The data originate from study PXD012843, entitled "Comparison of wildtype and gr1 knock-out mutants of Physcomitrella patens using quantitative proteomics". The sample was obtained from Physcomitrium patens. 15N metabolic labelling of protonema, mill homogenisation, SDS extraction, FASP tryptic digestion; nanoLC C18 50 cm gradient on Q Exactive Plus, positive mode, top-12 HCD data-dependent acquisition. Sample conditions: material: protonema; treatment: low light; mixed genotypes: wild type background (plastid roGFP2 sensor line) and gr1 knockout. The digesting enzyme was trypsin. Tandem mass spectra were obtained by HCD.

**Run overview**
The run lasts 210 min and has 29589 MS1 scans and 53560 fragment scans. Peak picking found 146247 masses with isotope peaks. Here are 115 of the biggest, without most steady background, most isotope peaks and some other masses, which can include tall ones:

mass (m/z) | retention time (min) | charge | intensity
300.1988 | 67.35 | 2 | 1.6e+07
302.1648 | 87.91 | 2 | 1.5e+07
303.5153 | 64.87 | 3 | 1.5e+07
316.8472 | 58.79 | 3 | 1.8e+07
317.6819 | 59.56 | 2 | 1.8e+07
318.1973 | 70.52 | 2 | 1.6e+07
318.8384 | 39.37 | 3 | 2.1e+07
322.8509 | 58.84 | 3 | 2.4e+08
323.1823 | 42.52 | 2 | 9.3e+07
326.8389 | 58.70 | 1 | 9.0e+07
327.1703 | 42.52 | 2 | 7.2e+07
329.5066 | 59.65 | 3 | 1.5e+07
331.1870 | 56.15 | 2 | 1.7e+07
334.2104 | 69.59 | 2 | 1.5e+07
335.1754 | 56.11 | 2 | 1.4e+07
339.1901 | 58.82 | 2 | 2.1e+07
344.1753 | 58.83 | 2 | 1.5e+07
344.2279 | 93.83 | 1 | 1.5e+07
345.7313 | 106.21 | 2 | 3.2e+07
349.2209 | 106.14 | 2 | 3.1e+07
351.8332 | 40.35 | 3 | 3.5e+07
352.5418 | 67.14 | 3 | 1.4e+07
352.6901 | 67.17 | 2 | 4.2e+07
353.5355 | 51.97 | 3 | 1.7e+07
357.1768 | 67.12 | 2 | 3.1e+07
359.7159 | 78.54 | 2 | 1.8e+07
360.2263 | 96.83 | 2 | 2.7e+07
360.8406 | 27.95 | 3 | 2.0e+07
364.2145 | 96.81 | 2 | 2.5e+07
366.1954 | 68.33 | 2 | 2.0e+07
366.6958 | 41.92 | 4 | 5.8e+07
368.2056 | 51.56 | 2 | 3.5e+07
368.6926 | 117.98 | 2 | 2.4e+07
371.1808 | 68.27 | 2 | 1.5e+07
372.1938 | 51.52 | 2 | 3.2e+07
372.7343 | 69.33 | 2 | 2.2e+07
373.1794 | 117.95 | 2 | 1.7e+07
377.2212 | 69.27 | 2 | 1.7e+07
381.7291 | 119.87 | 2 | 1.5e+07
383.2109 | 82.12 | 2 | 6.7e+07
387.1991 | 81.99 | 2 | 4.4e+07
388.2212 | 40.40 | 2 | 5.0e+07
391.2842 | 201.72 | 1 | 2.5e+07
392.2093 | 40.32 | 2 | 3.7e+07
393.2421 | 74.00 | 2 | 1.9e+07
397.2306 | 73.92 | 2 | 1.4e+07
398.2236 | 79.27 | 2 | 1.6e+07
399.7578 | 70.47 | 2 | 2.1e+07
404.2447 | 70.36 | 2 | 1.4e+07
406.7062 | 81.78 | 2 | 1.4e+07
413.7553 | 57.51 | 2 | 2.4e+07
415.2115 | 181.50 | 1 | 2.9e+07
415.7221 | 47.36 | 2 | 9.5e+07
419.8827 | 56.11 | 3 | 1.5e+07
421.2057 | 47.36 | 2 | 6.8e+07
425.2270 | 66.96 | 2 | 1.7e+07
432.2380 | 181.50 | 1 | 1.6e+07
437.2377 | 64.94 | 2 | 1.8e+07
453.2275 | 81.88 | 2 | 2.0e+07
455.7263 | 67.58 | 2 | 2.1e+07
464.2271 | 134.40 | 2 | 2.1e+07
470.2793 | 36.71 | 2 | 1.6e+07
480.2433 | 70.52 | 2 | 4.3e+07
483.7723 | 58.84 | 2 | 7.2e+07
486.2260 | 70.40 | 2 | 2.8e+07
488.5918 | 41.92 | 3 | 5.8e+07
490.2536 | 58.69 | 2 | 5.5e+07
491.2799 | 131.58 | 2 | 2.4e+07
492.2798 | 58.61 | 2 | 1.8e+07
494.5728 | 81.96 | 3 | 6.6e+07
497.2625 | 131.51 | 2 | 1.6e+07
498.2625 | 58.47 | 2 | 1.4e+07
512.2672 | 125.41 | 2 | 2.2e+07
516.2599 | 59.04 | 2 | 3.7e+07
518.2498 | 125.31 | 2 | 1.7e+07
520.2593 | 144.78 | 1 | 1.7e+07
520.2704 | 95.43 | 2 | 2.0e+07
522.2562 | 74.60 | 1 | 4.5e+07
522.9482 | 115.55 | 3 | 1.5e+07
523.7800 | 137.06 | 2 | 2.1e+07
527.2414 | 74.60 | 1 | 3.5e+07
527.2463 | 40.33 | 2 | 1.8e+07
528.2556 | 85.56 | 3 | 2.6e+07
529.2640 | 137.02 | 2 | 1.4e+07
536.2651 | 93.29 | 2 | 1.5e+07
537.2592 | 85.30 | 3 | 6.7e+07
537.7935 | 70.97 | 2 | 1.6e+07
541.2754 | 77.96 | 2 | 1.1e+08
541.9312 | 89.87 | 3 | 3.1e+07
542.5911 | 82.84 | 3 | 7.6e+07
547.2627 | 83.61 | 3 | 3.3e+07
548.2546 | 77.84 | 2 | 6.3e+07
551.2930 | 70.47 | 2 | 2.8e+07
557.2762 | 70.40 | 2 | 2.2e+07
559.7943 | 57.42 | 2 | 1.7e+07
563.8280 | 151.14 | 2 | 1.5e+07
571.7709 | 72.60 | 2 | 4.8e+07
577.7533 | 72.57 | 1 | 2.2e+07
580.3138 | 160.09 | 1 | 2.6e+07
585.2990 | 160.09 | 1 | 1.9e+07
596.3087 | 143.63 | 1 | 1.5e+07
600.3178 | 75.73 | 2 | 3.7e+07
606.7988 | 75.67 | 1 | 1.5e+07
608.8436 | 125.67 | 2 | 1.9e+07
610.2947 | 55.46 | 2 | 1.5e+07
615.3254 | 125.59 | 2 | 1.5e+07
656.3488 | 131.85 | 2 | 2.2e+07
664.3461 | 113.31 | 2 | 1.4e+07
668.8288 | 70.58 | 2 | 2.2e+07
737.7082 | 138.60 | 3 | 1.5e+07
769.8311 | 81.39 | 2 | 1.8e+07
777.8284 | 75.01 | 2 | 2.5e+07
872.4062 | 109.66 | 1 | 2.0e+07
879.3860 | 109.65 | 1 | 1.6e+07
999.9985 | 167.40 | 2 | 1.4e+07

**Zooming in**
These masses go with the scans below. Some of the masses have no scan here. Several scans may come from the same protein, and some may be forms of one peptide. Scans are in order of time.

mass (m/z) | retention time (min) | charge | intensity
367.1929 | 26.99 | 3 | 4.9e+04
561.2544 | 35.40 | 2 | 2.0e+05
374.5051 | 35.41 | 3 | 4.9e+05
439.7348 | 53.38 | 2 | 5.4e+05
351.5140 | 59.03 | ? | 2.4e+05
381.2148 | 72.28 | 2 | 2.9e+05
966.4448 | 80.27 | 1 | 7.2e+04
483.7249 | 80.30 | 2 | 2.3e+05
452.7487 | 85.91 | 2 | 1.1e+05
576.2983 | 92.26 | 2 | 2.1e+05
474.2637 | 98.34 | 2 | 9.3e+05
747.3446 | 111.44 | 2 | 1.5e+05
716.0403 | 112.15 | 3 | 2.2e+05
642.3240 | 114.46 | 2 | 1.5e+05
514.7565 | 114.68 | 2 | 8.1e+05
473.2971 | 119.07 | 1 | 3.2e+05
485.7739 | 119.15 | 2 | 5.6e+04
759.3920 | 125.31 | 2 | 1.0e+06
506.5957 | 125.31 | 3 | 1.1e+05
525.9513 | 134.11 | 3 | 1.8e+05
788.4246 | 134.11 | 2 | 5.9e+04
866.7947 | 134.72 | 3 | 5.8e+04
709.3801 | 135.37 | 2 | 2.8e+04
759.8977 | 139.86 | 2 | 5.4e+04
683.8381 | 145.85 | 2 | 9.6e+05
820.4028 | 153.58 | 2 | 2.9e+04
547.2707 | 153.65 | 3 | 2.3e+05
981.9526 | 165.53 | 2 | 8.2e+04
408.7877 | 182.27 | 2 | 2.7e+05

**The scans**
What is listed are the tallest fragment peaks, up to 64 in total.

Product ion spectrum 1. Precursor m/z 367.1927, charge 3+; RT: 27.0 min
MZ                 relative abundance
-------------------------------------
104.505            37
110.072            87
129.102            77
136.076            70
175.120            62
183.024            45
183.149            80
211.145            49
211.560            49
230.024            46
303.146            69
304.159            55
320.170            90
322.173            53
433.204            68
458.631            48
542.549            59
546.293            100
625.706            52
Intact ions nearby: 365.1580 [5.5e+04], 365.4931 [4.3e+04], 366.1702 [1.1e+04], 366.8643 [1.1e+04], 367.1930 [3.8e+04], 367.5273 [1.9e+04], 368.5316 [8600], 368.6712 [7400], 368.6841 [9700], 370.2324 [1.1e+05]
Best candidate: YRHPLEER, 99%
Protein: isoleucine--tRNA ligase (LOC112294387, A0A2K1J2V1)
Peak labels:
| m/z | ion |
|---|---|
| 175.120 | y1 +R |
| 304.159 | y2 +E |
| 433.204 | y3 +E |
| 546.293 | y4 +L |
| 322.173 | y5++ +P |
| 320.170 | b2 +YR |
| 303.146 | b2-NH3 |
| 183.149 | PL-CO internal |
| 211.145 | PL internal |
| 110.072 | Imm-H |
| 136.076 | Imm-Y |

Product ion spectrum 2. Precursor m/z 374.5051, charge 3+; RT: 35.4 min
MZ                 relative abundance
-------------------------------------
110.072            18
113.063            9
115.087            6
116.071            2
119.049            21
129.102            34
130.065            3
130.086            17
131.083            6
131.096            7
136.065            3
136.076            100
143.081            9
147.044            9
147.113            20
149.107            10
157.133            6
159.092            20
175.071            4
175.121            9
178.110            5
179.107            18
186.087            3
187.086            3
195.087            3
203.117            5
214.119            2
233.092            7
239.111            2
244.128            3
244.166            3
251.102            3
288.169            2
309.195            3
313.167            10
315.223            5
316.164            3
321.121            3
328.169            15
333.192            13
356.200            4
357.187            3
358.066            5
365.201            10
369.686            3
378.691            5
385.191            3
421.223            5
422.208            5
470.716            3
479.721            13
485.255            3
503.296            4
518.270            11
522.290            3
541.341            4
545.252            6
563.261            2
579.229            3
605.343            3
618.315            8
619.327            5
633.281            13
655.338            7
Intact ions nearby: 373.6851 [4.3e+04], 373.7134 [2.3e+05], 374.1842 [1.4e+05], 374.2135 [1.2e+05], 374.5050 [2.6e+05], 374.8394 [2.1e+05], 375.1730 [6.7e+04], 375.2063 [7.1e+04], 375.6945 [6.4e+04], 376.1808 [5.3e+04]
Best candidate: YDSTHGQWK, 99%
Protein: Glyceraldehyde-3-phosphate dehydrogenase (LOC112295454, A9RDK9)
Peak labels:
| m/z | ion |
|---|---|
| 147.113 | y1 +K |
| 333.192 | y2 +W |
| 518.270 | y4 +GQ |
| 655.338 | y5 +H |
| 328.169 | y5++ |
| 378.691 | y6++ +T |
| 422.208 | y7++ +S |
| 479.721 | y8++ +D |
| 129.102 | y1-H2O |
| 130.086 | y1-NH3 |
| 316.164 | y2-NH3 |
| 369.686 | y6-H2O++ |
| 470.716 | y8-H2O++ |
| 251.102 | a2 |
| 186.087 | GQ internal |
| 195.087 | HG internal |
| 239.111 | TH internal |
| 110.072 | Imm-H |
| 136.076 | Imm-Y |
| 159.092 | Imm-W |

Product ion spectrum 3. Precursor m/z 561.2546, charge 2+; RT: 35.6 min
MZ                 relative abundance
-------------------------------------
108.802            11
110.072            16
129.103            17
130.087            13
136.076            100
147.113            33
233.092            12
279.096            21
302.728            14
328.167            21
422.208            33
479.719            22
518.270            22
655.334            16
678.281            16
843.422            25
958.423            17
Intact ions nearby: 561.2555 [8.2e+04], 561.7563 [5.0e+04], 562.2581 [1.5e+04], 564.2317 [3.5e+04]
Same neutral mass as scan 2, at another charge and at about the same time. The peaks in common include scan 2's y1, y4, y5, y5++, y7++ and y8++.
Best candidate: YDSTHGQWK, 99%
Protein: Glyceraldehyde-3-phosphate dehydrogenase (LOC112295454, A9RDK9)
Peak labels:
| m/z | ion |
|---|---|
| 147.113 | y1 +K |
| 518.270 | y4 +GQW |
| 655.334 | y5 +H |
| 328.167 | y5++ |
| 422.208 | y7++ +ST |
| 958.423 | y8 +D |
| 479.719 | y8++ |
| 279.096 | b2 +YD |
| 129.103 | y1-H2O |
| 130.087 | y1-NH3 |
| 110.072 | Imm-H |
| 136.076 | Imm-Y |

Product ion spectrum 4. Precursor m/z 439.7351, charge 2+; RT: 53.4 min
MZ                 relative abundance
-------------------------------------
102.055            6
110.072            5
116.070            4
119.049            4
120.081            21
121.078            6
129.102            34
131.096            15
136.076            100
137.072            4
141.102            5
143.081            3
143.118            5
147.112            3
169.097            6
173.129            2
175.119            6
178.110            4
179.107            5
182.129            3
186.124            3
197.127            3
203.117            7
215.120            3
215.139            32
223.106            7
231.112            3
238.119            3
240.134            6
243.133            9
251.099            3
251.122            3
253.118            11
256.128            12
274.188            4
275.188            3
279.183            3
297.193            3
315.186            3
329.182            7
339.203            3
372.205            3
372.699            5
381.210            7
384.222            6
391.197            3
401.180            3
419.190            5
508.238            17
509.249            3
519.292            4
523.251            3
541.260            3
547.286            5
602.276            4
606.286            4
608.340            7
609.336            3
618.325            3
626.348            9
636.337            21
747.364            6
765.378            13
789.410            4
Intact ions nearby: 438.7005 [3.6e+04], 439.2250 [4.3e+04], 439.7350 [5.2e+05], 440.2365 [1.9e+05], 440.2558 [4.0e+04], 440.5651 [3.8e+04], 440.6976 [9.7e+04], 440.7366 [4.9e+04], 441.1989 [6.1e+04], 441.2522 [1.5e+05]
Best candidate: LEKPASYA, 98%
Protein: Glyceraldehyde-3-phosphate dehydrogenase (LOC112295454, A9RDK9)
Peak labels:
| m/z | ion |
|---|---|
| 253.118 | y2 +YA |
| 508.238 | y5 +PAS |
| 636.337 | y6 +K |
| 765.378 | y7 +E |
| 243.133 | b2 +LE |
| 626.348 | b6 |
| 789.410 | b7 +Y |
| 618.325 | y6-H2O |
| 747.364 | y7-H2O |
| 608.340 | b6-H2O |
| 215.139 | a2 |
| 141.102 | PA-CO internal |
| 169.097 | PA internal |
| 238.119 | PAS-H2O internal |
| 256.128 | PAS internal |
| 297.193 | KPA internal |
| 384.222 | KPAS internal |
| 419.190 | PASY internal |
| 102.055 | Imm-E |
| 136.076 | Imm-Y |

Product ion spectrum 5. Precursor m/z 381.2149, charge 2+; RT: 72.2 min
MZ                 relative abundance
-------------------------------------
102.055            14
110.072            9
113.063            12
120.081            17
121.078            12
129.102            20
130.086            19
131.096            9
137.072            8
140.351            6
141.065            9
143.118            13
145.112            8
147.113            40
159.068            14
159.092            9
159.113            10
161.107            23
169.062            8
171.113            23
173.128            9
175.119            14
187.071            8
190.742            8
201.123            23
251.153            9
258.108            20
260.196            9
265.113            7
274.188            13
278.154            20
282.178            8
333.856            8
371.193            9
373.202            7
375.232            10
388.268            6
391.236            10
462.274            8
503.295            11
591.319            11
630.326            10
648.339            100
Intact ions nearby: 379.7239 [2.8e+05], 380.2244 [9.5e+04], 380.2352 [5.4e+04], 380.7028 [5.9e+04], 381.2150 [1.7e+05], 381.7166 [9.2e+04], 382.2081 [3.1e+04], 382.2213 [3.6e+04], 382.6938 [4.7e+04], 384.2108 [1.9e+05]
Best candidate: IGEALMK, 98%
Protein: Serine hydroxymethyltransferase (LOC112292574, A9TQS1)
Peak labels:
| m/z | ion |
|---|---|
| 147.113 | y1 +K |
| 278.154 | y2 +M |
| 391.236 | y3 +L |
| 462.274 | y4 +A |
| 591.319 | y5 +E |
| 648.339 | y6 +G |
| 171.113 | b2 +IG |
| 371.193 | b4 +EA |
| 129.102 | y1-H2O |
| 130.086 | y1-NH3 |
| 630.326 | y6-H2O |
| 143.118 | a2 |
| 169.062 | GE-H2O internal |
| 187.071 | GE internal |
| 258.108 | GEA internal |
| 102.055 | Imm-E |

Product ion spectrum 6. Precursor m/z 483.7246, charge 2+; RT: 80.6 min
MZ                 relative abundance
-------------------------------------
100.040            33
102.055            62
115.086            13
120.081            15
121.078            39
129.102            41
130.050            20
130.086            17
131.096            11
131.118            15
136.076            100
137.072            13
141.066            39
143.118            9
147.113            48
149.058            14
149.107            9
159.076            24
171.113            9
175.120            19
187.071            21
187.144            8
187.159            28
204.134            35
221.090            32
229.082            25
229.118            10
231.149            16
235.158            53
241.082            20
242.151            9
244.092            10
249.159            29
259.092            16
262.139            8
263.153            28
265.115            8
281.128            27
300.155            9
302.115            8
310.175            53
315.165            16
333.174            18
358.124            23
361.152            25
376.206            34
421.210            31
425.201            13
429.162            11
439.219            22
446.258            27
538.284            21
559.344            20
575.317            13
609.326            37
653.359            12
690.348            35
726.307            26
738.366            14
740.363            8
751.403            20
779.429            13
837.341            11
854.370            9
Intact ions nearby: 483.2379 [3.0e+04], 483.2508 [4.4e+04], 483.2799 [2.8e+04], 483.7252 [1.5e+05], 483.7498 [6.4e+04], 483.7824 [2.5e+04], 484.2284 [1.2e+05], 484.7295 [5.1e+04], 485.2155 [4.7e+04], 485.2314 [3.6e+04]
Best candidate: [+42.0106]-GEEAVEYK, 99%
Protein: Serine hydroxymethyltransferase (LOC112292574, A9TQS1)
Peak labels:
| m/z | ion |
|---|---|
| 147.113 | y1 +K |
| 310.175 | y2 +Y |
| 439.219 | y3 +E |
| 538.284 | y4 +V |
| 609.326 | y5 +A |
| 738.366 | y6 +E |
| 100.040 | b1 +[+42.0106]-G |
| 229.082 | b2 +E |
| 358.124 | b3 +E |
| 429.162 | b4 +A |
| 129.102 | y1-H2O |
| 130.086 | y1-NH3 |
| 421.210 | y3-H2O |
| 425.201 | y7-H2O++ |
| 300.155 | EAV internal |
| 102.055 | Imm-E |
| 136.076 | Imm-Y |

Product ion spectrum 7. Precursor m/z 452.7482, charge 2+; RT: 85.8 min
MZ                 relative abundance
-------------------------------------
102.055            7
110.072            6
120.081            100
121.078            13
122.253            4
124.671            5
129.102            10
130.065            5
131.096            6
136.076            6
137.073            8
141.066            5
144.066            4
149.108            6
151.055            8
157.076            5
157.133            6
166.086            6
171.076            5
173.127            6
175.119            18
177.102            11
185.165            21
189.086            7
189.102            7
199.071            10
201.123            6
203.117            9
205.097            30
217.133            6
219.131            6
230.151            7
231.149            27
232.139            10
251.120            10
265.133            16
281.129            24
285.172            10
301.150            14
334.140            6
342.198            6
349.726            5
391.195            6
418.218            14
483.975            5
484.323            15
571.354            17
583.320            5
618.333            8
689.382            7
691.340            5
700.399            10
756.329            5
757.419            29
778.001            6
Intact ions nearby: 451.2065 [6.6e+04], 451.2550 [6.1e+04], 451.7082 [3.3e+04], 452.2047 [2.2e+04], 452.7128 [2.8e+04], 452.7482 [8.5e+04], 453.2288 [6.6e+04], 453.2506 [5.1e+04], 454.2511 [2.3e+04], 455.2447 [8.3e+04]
Best candidate: FGESPVLR, 99%
Protein: C2 NT-type domain-containing protein (LOC112284338, A0A2K1KAJ9)
Peak labels:
| m/z | ion |
|---|---|
| 175.119 | y1 +R |
| 484.323 | y4 +PVL |
| 571.354 | y5 +S |
| 700.399 | y6 +E |
| 757.419 | y7 +G |
| 205.097 | b2 +FG |
| 334.140 | b3 +E |
| 177.102 | a2 |
| 102.055 | Imm-E |
| 120.081 | Imm-F |

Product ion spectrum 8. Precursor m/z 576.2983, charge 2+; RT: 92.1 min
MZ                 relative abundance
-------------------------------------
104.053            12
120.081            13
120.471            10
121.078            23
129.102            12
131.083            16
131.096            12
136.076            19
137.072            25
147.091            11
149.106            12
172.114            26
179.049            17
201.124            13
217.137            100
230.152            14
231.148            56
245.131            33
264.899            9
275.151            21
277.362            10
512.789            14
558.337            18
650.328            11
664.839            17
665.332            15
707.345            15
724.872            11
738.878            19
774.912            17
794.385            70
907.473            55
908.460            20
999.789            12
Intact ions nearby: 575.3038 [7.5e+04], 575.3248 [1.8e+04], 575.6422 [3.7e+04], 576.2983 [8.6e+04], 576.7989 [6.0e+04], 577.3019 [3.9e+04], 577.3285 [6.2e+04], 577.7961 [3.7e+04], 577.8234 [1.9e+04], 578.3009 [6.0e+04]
Best candidate: MIISGGSAYPR, 90%
Protein: Serine hydroxymethyltransferase (LOC112292574, A9TQS1)
Peak labels:
| m/z | ion |
|---|---|
| 650.328 | y6 |
| 707.345 | y7 +G |
| 794.385 | y8 +S |
| 907.473 | y9 +I |
| 245.131 | b2 +MI |
| 217.137 | a2 |
| 201.124 | IS internal |
| 104.053 | Imm-M |
| 136.076 | Imm-Y |

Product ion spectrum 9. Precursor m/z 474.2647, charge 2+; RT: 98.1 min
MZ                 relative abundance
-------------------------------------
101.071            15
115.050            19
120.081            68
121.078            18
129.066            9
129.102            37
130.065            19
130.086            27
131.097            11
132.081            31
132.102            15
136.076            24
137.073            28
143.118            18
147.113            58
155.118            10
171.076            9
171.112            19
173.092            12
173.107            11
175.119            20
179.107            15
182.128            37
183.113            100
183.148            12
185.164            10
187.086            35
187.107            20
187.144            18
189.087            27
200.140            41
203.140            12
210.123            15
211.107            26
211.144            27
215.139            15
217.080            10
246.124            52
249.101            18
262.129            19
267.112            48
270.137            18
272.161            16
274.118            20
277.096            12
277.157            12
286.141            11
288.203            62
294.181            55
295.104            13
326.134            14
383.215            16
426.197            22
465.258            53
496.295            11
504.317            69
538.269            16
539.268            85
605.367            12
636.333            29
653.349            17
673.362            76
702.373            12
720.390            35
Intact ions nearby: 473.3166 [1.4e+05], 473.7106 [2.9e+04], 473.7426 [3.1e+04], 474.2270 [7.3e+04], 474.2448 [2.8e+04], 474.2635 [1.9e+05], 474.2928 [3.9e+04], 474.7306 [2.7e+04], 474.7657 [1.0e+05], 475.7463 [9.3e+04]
Best candidate: QVDTPLFK, 99%
Protein: Serine hydroxymethyltransferase (LOC112292574, A9TQS1)
Peak labels:
| m/z | ion |
|---|---|
| 147.113 | y1 +K |
| 294.181 | y2 +F |
| 504.317 | y4 +PL |
| 605.367 | y5 +T |
| 720.390 | y6 +D |
| 129.102 | y1-H2O |
| 130.086 | y1-NH3 |
| 277.157 | y2-NH3 |
| 210.123 | b2-H2O |
| 211.107 | b2-NH3 |
| 326.134 | b3-NH3 |
| 426.197 | b4-H2O |
| 636.333 | b6-H2O |
| 101.071 | a1 |
| 200.140 | a2 |
| 465.258 | parent-H2O++ |
| 120.081 | Imm-F |

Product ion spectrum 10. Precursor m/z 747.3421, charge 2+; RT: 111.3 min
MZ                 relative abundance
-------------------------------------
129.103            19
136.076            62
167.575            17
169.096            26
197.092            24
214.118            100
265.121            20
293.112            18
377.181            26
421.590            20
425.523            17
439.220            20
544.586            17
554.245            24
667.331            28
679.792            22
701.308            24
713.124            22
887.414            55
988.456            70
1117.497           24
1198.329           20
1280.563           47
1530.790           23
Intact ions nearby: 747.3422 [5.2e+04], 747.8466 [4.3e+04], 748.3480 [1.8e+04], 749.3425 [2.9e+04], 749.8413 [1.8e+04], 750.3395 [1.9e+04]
Best candidate: VNYETGYIDYEK, 99%
Protein: Serine hydroxymethyltransferase (LOC112292574, A9TQS1)
Peak labels:
| m/z | ion |
|---|---|
| 439.220 | y3 +YEK |
| 554.245 | y4 +D |
| 667.331 | y5 +I |
| 887.414 | y7 +GY |
| 988.456 | y8 +T |
| 1117.497 | y9 +E |
| 1280.563 | y10 +Y |
| 214.118 | b2 +VN |
| 377.181 | b3 +Y |
| 129.103 | y1-H2O |
| 197.092 | b2-NH3 |
| 293.112 | YE internal |
| 136.076 | Imm-Y |

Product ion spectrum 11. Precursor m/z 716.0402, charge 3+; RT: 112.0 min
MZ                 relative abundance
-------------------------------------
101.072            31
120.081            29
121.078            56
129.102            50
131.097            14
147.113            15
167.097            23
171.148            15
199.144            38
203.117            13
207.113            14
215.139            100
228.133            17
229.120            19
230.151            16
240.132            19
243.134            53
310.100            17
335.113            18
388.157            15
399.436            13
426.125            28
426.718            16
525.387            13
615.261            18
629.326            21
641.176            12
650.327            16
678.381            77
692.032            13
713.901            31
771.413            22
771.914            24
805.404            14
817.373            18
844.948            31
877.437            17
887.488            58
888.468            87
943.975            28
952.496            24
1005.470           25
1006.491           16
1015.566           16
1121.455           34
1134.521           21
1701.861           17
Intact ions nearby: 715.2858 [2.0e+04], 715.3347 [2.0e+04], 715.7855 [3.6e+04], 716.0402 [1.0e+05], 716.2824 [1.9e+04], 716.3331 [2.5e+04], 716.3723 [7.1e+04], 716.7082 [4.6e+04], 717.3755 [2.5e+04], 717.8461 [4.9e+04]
Best candidate: LEQSFDAPAATKPSNSELLK, 99%
Protein: GH3-like protein (GH3-1, Q70ZZ8)
Peak labels:
| m/z | ion |
|---|---|
| 147.113 | y1 +K |
| 887.488 | y8 |
| 1015.566 | y9 +K |
| 678.381 | y13++ |
| 713.901 | y14++ +A |
| 771.413 | y15++ +D |
| 844.948 | y16++ +F |
| 888.468 | y17++ +S |
| 952.496 | y18++ +Q |
| 243.134 | b2 +LE |
| 943.975 | b18++ |
| 129.102 | y1-H2O |
| 215.139 | a2 |
| 230.151 | TK internal |
| 101.072 | Imm-Q |
| 120.081 | Imm-F |
| 771.914 | y15++ 13C |

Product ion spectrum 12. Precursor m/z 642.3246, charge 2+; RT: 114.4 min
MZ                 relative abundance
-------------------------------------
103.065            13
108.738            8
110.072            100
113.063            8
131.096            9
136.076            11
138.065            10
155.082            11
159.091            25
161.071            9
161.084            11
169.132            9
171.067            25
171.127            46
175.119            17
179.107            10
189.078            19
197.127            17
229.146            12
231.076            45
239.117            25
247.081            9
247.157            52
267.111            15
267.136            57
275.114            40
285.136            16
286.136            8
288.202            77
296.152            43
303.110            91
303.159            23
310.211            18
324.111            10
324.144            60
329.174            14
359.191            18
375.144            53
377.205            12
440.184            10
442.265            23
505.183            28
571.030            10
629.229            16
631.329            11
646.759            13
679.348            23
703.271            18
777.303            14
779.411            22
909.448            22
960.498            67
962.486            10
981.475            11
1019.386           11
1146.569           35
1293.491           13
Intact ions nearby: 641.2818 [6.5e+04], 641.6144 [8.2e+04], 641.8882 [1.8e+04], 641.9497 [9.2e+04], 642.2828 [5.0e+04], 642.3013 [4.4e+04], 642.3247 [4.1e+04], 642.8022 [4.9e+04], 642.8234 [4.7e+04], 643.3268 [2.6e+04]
Best candidate: HWSEIVEDIR, 99%
Protein: GH3-like protein (GH3-1, Q70ZZ8)
Peak labels:
| m/z | ion |
|---|---|
| 175.119 | y1 +R |
| 288.202 | y2 +I |
| 631.329 | y5 +VED |
| 960.498 | y8 +SEI |
| 1146.569 | y9 +W |
| 324.144 | b2 +HW |
| 296.152 | a2 |
| 110.072 | Imm-H |
| 159.091 | Imm-W |

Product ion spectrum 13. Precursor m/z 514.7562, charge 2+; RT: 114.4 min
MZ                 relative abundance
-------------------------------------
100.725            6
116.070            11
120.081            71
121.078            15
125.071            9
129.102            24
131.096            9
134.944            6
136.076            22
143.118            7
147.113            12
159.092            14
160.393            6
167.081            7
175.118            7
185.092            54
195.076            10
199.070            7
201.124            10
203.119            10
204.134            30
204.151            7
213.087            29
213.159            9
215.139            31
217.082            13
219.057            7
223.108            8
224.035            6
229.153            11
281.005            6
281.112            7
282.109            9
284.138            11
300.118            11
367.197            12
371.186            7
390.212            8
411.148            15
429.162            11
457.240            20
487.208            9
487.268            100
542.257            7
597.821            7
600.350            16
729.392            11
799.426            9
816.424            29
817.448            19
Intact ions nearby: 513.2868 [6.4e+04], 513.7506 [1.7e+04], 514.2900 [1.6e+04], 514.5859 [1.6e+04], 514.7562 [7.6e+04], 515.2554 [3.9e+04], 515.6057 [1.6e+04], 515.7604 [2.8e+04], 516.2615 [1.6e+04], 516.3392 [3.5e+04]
Best candidate: DPSEIPWGK, 99%
Protein: Glyceraldehyde-3-phosphate dehydrogenase (LOC112295454, A9RDK9)
Peak labels:
| m/z | ion |
|---|---|
| 147.113 | y1 +K |
| 204.134 | y2 +G |
| 390.212 | y3 +W |
| 487.268 | y4 +P |
| 600.350 | y5 +I |
| 729.392 | y6 +E |
| 816.424 | y7 +S |
| 457.240 | y8++ +P |
| 213.087 | b2 +DP |
| 300.118 | b3 +S |
| 429.162 | b4 +E |
| 129.102 | y1-H2O |
| 195.076 | b2-H2O |
| 282.109 | b3-H2O |
| 411.148 | b4-H2O |
| 185.092 | a2 |
| 199.070 | SE-H2O internal |
| 217.082 | SE internal |
| 284.138 | PW internal |
| 159.092 | Imm-W |

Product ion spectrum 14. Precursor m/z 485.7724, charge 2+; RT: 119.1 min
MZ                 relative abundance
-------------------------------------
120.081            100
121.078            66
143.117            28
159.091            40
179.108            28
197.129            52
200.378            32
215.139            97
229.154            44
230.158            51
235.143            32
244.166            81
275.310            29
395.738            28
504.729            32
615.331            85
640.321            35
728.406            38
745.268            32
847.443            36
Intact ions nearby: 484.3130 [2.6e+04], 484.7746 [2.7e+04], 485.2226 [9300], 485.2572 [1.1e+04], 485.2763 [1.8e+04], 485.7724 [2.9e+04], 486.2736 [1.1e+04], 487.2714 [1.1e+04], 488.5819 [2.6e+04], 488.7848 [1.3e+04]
Best candidate: ELLGWQPK, 90%
Protein: GDP-mannose 4,6-dehydratase (LOC112283572, A0A2K1KFF6)
Peak labels:
| m/z | ion |
|---|---|
| 244.166 | y2 +PK |
| 615.331 | y5 +GWQ |
| 728.406 | y6 +L |
| 215.139 | a2 |
| 159.091 | Imm-W |

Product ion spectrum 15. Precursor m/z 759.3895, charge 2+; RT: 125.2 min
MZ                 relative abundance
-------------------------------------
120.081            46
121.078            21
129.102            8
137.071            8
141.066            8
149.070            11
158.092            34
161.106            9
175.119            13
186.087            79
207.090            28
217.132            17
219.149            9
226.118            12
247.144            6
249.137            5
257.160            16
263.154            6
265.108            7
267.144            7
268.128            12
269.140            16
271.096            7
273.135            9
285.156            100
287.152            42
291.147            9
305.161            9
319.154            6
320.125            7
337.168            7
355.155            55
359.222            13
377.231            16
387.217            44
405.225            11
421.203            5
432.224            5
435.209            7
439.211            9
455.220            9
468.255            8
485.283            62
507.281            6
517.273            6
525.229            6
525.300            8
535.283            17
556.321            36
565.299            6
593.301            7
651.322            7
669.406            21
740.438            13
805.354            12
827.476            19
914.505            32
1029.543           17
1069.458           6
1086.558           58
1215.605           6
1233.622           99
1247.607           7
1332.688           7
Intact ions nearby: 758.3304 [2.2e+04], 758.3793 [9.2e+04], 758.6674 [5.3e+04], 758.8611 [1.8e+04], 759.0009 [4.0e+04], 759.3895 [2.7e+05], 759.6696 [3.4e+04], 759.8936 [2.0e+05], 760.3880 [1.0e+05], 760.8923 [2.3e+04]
Best candidate: NAVFGDSSALAPGGVR, 99%
Protein: Serine hydroxymethyltransferase (LOC112292574, A9TQS1)
Peak labels:
| m/z | ion |
|---|---|
| 175.119 | y1 +R |
| 485.283 | y5 |
| 556.321 | y6 +A |
| 669.406 | y7 +L |
| 740.438 | y8 +A |
| 827.476 | y9 +S |
| 914.505 | y10 +S |
| 1086.558 | y12 +GD |
| 1233.622 | y13 +F |
| 1332.688 | y14 +V |
| 186.087 | b2 +NA |
| 285.156 | b3 +V |
| 432.224 | b4 +F |
| 468.255 | y5-NH3 |
| 1215.605 | y13-H2O |
| 267.144 | b3-H2O |
| 268.128 | b3-NH3 |
| 158.092 | a2 |
| 257.160 | a3 |
| 219.149 | VF-CO internal |
| 226.118 | APG internal |
| 247.144 | VF internal |
| 320.125 | FGD internal |
| 120.081 | Imm-F |

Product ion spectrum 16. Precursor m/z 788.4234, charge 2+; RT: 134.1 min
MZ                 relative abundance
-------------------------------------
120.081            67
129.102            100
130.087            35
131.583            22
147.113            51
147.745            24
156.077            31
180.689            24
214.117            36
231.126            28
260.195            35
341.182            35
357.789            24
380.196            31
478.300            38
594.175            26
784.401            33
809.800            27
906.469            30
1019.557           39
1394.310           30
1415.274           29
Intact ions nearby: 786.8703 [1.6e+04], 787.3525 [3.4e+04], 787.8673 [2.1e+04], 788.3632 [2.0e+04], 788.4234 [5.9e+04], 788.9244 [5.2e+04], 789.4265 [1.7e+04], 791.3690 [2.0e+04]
Best candidate: KADELLQNADAFIK, 90%
Protein: Uncharacterized protein (LOC112281944, A9RJU4)
Peak labels:
| m/z | ion |
|---|---|
| 147.113 | y1 +K |
| 260.195 | y2 +I |
| 478.300 | y4 +AF |
| 906.469 | y8 |
| 1019.557 | y9 +L |
| 129.102 | y1-H2O |
| 130.087 | y1-NH3 |
| 120.081 | Imm-F |

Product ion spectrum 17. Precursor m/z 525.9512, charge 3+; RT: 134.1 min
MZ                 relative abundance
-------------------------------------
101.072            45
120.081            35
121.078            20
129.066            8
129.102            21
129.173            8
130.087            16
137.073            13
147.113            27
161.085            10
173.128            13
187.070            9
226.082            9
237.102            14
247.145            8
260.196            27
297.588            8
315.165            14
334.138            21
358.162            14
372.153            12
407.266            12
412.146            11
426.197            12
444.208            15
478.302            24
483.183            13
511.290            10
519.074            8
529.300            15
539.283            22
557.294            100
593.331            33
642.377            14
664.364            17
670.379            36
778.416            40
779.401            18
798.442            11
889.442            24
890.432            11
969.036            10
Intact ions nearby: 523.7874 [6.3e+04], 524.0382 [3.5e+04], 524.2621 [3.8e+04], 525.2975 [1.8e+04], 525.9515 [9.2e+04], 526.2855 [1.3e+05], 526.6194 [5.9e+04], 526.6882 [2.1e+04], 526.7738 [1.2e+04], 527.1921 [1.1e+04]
Same neutral mass as scan 16, in a different charge state and at about the same time. Shared peaks include scan 16's y1, y2 and y4.
Best candidate: KADELLQNADAFIK, 99%
Protein: Uncharacterized protein (LOC112281944, A9RJU4)
Peak labels:
| m/z | ion |
|---|---|
| 147.113 | y1 +K |
| 260.196 | y2 +I |
| 407.266 | y3 +F |
| 478.302 | y4 +A |
| 593.331 | y5 +D |
| 664.364 | y6 +A |
| 778.416 | y7 +N |
| 315.165 | b3 +KAD |
| 444.208 | b4 +E |
| 557.294 | b5 +L |
| 670.379 | b6 +L |
| 798.442 | b7 +Q |
| 129.102 | y1-H2O |
| 130.087 | y1-NH3 |
| 889.442 | y8-NH3 |
| 426.197 | b4-H2O |
| 539.283 | b5-H2O |
| 529.300 | a5 |
| 187.070 | AD internal |
| 334.138 | DAF internal |
| 358.162 | DEL internal |
| 372.153 | NADA internal |
| 101.072 | Imm-Q |
| 120.081 | Imm-F |

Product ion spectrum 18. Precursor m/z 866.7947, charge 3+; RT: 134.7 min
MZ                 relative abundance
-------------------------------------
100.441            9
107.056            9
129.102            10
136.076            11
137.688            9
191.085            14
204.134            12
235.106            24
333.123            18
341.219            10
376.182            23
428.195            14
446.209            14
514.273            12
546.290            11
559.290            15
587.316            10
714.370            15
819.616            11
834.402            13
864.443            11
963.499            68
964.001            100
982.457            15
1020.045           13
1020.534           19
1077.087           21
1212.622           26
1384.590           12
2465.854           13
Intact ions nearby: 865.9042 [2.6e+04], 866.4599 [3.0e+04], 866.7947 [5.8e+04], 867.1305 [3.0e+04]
Best candidate: SMGGILLPTSAQTKPQGGEVVAVGDGK via the M+1 peak, 90%
Protein: 20 kDa chaperonin, chloroplastic (LOC112274733, A9RJ48)
Peak labels:
| m/z | ion |
|---|---|
| 204.134 | y2 +GK |
| 376.182 | y4 +GD |
| 546.290 | y6 +AV |
| 1212.622 | y13 |
| 864.443 | y18++ |
| 963.499 | y20++ +PT |
| 1020.045 | y21++ +L |
| 333.123 | b4 |
| 446.209 | b5 +I |
| 559.290 | b6 +L |
| 129.102 | y1-H2O |
| 428.195 | b5-H2O |
| 191.085 | a2 |
| 341.219 | GGIL internal |
| 964.001 | y20++ 13C |

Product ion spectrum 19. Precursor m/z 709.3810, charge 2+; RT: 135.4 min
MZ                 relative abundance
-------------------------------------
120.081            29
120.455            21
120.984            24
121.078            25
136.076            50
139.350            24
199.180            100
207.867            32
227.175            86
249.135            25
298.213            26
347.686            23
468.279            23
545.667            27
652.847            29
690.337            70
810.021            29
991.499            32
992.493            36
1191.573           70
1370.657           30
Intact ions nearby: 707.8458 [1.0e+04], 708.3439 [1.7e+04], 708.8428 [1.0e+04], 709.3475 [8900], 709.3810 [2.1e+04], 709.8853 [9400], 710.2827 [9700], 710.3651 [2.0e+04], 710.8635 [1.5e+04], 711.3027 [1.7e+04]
Best candidate: LLAESTLSELGER, 90%
Protein: Uncharacterized protein (LOC112291809, A0A2K1JGR2)
Peak labels:
| m/z | ion |
|---|---|
| 690.337 | y6 |
| 991.499 | y9 +STL |
| 1191.573 | y11 +AE |
| 652.847 | y12++ +L |
| 227.175 | b2 +LL |
| 298.213 | b3 +A |
| 199.180 | a2 |

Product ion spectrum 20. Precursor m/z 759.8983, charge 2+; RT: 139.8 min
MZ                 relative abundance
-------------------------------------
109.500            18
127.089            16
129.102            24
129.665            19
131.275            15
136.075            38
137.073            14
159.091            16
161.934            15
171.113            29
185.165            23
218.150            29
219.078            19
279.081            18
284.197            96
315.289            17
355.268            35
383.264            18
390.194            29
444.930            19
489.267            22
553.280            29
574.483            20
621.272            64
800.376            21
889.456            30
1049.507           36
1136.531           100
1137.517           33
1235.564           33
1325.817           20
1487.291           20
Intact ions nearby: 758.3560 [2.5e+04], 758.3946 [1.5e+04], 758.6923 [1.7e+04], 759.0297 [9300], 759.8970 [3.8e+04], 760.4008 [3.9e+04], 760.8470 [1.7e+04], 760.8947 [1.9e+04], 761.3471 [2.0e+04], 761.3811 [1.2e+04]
Best candidate: LGLVSC[+57.0215]ADTIVGDAK, 99%
Protein: ABC transporter domain-containing protein (LOC112291547, A0A7I4ANB0)
Peak labels:
| m/z | ion |
|---|---|
| 218.150 | y2 +AK |
| 390.194 | y4 +GD |
| 489.267 | y5 +V |
| 889.456 | y9 |
| 1049.507 | y10 +C[+57.0215] |
| 1136.531 | y11 +S |
| 171.113 | b2 +LG |
| 284.197 | b3 +L |
| 383.264 | b4 +V |
| 129.102 | y1-H2O |
| 355.268 | a4 |

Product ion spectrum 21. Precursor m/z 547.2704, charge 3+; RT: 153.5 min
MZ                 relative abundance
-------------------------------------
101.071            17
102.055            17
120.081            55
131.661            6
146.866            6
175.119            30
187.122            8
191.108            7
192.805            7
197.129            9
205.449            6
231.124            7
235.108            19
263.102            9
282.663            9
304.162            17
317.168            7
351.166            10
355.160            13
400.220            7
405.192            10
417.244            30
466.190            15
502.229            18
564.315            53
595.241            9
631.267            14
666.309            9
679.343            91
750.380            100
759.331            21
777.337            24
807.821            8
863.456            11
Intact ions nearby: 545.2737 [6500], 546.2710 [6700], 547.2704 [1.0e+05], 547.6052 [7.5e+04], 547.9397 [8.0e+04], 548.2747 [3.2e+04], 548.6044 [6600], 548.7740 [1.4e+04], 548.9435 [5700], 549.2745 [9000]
Best candidate: EKDFEQIADFLER, 99%
Protein: Serine hydroxymethyltransferase (LOC112292574, A9TQS1)
Peak labels:
| m/z | ion |
|---|---|
| 175.119 | y1 +R |
| 304.162 | y2 +E |
| 417.244 | y3 +L |
| 564.315 | y4 +F |
| 282.663 | y4++ |
| 679.343 | y5 +D |
| 750.380 | y6 +A |
| 863.456 | y7 +I |
| 777.337 | b6 |
| 400.220 | y3-NH3 |
| 355.160 | b3-H2O |
| 502.229 | b4-H2O |
| 631.267 | b5-H2O |
| 759.331 | b6-H2O |
| 102.055 | a1 |
| 235.108 | DF-CO internal |
| 263.102 | DF internal |
| 101.071 | Imm-Q |
| 120.081 | Imm-F |

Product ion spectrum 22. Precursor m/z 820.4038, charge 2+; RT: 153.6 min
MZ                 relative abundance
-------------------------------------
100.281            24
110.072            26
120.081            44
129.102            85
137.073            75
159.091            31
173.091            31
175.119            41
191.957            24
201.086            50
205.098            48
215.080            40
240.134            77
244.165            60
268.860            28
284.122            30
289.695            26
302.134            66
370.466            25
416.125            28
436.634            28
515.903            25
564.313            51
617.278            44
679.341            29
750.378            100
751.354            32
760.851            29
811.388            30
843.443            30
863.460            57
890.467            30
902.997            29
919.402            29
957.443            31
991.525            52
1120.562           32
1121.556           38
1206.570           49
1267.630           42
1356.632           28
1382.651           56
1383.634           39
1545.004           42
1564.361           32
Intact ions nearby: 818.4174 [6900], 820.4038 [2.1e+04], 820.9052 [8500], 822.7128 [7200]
Same neutral mass as scan 21, at another charge and at about the same time. Shared peaks include scan 21's y1, y4, y5, y6 and y7.
Best candidate: EKDFEQIADFLER, 99%
Protein: Serine hydroxymethyltransferase (LOC112292574, A9TQS1)
Peak labels:
| m/z | ion |
|---|---|
| 175.119 | y1 +R |
| 564.313 | y4 +FLE |
| 679.341 | y5 +D |
| 750.378 | y6 +A |
| 863.460 | y7 +I |
| 991.525 | y8 +Q |
| 1120.562 | y9 +E |
| 1267.630 | y10 +F |
| 1382.651 | y11 +D |
| 240.134 | b2-H2O |
| 811.388 | parent-H2O++ |
| 120.081 | Imm-F |
| 1121.556 | y9 13C |

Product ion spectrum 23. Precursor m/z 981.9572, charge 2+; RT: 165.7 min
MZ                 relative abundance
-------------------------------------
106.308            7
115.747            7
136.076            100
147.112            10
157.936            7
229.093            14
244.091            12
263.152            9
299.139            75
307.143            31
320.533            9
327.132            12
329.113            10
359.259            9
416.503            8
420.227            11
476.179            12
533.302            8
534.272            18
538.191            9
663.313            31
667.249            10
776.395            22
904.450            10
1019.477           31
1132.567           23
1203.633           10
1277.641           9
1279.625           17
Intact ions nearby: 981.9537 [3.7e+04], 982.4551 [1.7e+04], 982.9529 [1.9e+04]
Best candidate: YYGGNEFIDQIENLC[+57.0215]K, 90%
Protein: Serine hydroxymethyltransferase (LOC112292574, A9TQS1)
Peak labels:
| m/z | ion |
|---|---|
| 147.112 | y1 +K |
| 307.143 | y2 +C[+57.0215] |
| 420.227 | y3 +L |
| 534.272 | y4 +N |
| 663.313 | y5 +E |
| 776.395 | y6 +I |
| 904.450 | y7 +Q |
| 1019.477 | y8 +D |
| 1132.567 | y9 +I |
| 1279.625 | y10 +F |
| 327.132 | b2 +YY |
| 538.191 | b5-NH3 |
| 299.139 | a2 |
| 229.093 | GGN internal |
| 244.091 | NE internal |
| 136.076 | Imm-Y |

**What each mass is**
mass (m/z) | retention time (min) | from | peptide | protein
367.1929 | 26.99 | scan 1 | YRHPLEER | isoleucine--tRNA ligase (A0A2K1J2V1)
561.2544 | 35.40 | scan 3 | YDSTHGQWK | Glyceraldehyde-3-phosphate dehydrogenase (A9RDK9)
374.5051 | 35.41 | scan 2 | YDSTHGQWK | Glyceraldehyde-3-phosphate dehydrogenase (A9RDK9)
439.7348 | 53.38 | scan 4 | LEKPASYA | Glyceraldehyde-3-phosphate dehydrogenase (A9RDK9)
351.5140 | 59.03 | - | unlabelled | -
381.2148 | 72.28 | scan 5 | IGEALMK | Serine hydroxymethyltransferase (A9TQS1)
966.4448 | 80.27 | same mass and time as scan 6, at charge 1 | [+42.0106]-GEEAVEYK | Serine hydroxymethyltransferase (A9TQS1)
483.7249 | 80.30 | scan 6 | [+42.0106]-GEEAVEYK | Serine hydroxymethyltransferase (A9TQS1)
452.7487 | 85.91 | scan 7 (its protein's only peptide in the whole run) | FGESPVLR | C2 NT-type domain-containing protein (A0A2K1KAJ9) (rests on one peptide)
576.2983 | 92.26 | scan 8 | MIISGGSAYPR | Serine hydroxymethyltransferase (A9TQS1)
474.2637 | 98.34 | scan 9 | QVDTPLFK | Serine hydroxymethyltransferase (A9TQS1)
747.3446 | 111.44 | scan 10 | VNYETGYIDYEK | Serine hydroxymethyltransferase (A9TQS1)
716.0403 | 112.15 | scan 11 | LEQSFDAPAATKPSNSELLK | GH3-1
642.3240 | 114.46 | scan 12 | HWSEIVEDIR | GH3-1
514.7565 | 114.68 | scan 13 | DPSEIPWGK | Glyceraldehyde-3-phosphate dehydrogenase (A9RDK9)
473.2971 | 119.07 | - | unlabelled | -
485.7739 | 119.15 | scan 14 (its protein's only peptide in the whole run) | ELLGWQPK | GDP-mannose 4,6-dehydratase (A0A2K1KFF6) (rests on one peptide)
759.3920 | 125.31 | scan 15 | NAVFGDSSALAPGGVR | Serine hydroxymethyltransferase (A9TQS1)
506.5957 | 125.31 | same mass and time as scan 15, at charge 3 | NAVFGDSSALAPGGVR | Serine hydroxymethyltransferase (A9TQS1)
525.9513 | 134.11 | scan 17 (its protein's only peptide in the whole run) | KADELLQNADAFIK | Uncharacterized protein (A9RJU4) (rests on one peptide)
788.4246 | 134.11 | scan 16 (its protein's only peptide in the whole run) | KADELLQNADAFIK | Uncharacterized protein (A9RJU4) (rests on one peptide)
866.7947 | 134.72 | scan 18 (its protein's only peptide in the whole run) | SMGGILLPTSAQTKPQGGEVVAVGDGK via the M+1 peak | 20 kDa chaperonin, chloroplastic (A9RJ48) (rests on one peptide)
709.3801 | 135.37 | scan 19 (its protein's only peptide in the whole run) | LLAESTLSELGER | Uncharacterized protein (A0A2K1JGR2) (rests on one peptide)
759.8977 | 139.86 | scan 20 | LGLVSC[+57.0215]ADTIVGDAK | ABC transporter domain-containing protein (A0A7I4ANB0)
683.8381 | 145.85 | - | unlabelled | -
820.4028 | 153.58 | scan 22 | EKDFEQIADFLER | Serine hydroxymethyltransferase (A9TQS1)
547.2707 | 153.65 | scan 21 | EKDFEQIADFLER | Serine hydroxymethyltransferase (A9TQS1)
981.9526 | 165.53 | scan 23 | YYGGNEFIDQIENLC[+57.0215]K | Serine hydroxymethyltransferase (A9TQS1)
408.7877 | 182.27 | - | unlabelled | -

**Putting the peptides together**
- Scans 2, 3, 4 and 13: 3 peptides of Glyceraldehyde-3-phosphate dehydrogenase (LOC112295454, A9RDK9). These scans cover residues 52-60, 86-94 and 253-260 of its 342 residues.
- Scans 5, 6, 8, 9, 10, 15, 21, 22 and 23: 8 peptides of Serine hydroxymethyltransferase (LOC112292574, A9TQS1). These scans cover residues 2-9, 74-89, 167-178, 190-200, 311-318, 331-337, 380-395 and 408-420 of its 478 residues.
- Scans 11 and 12: 2 peptides of GH3-like protein (GH3-1, Q70ZZ8). These scans cover residues 17-36 and 283-292 of its 636 residues.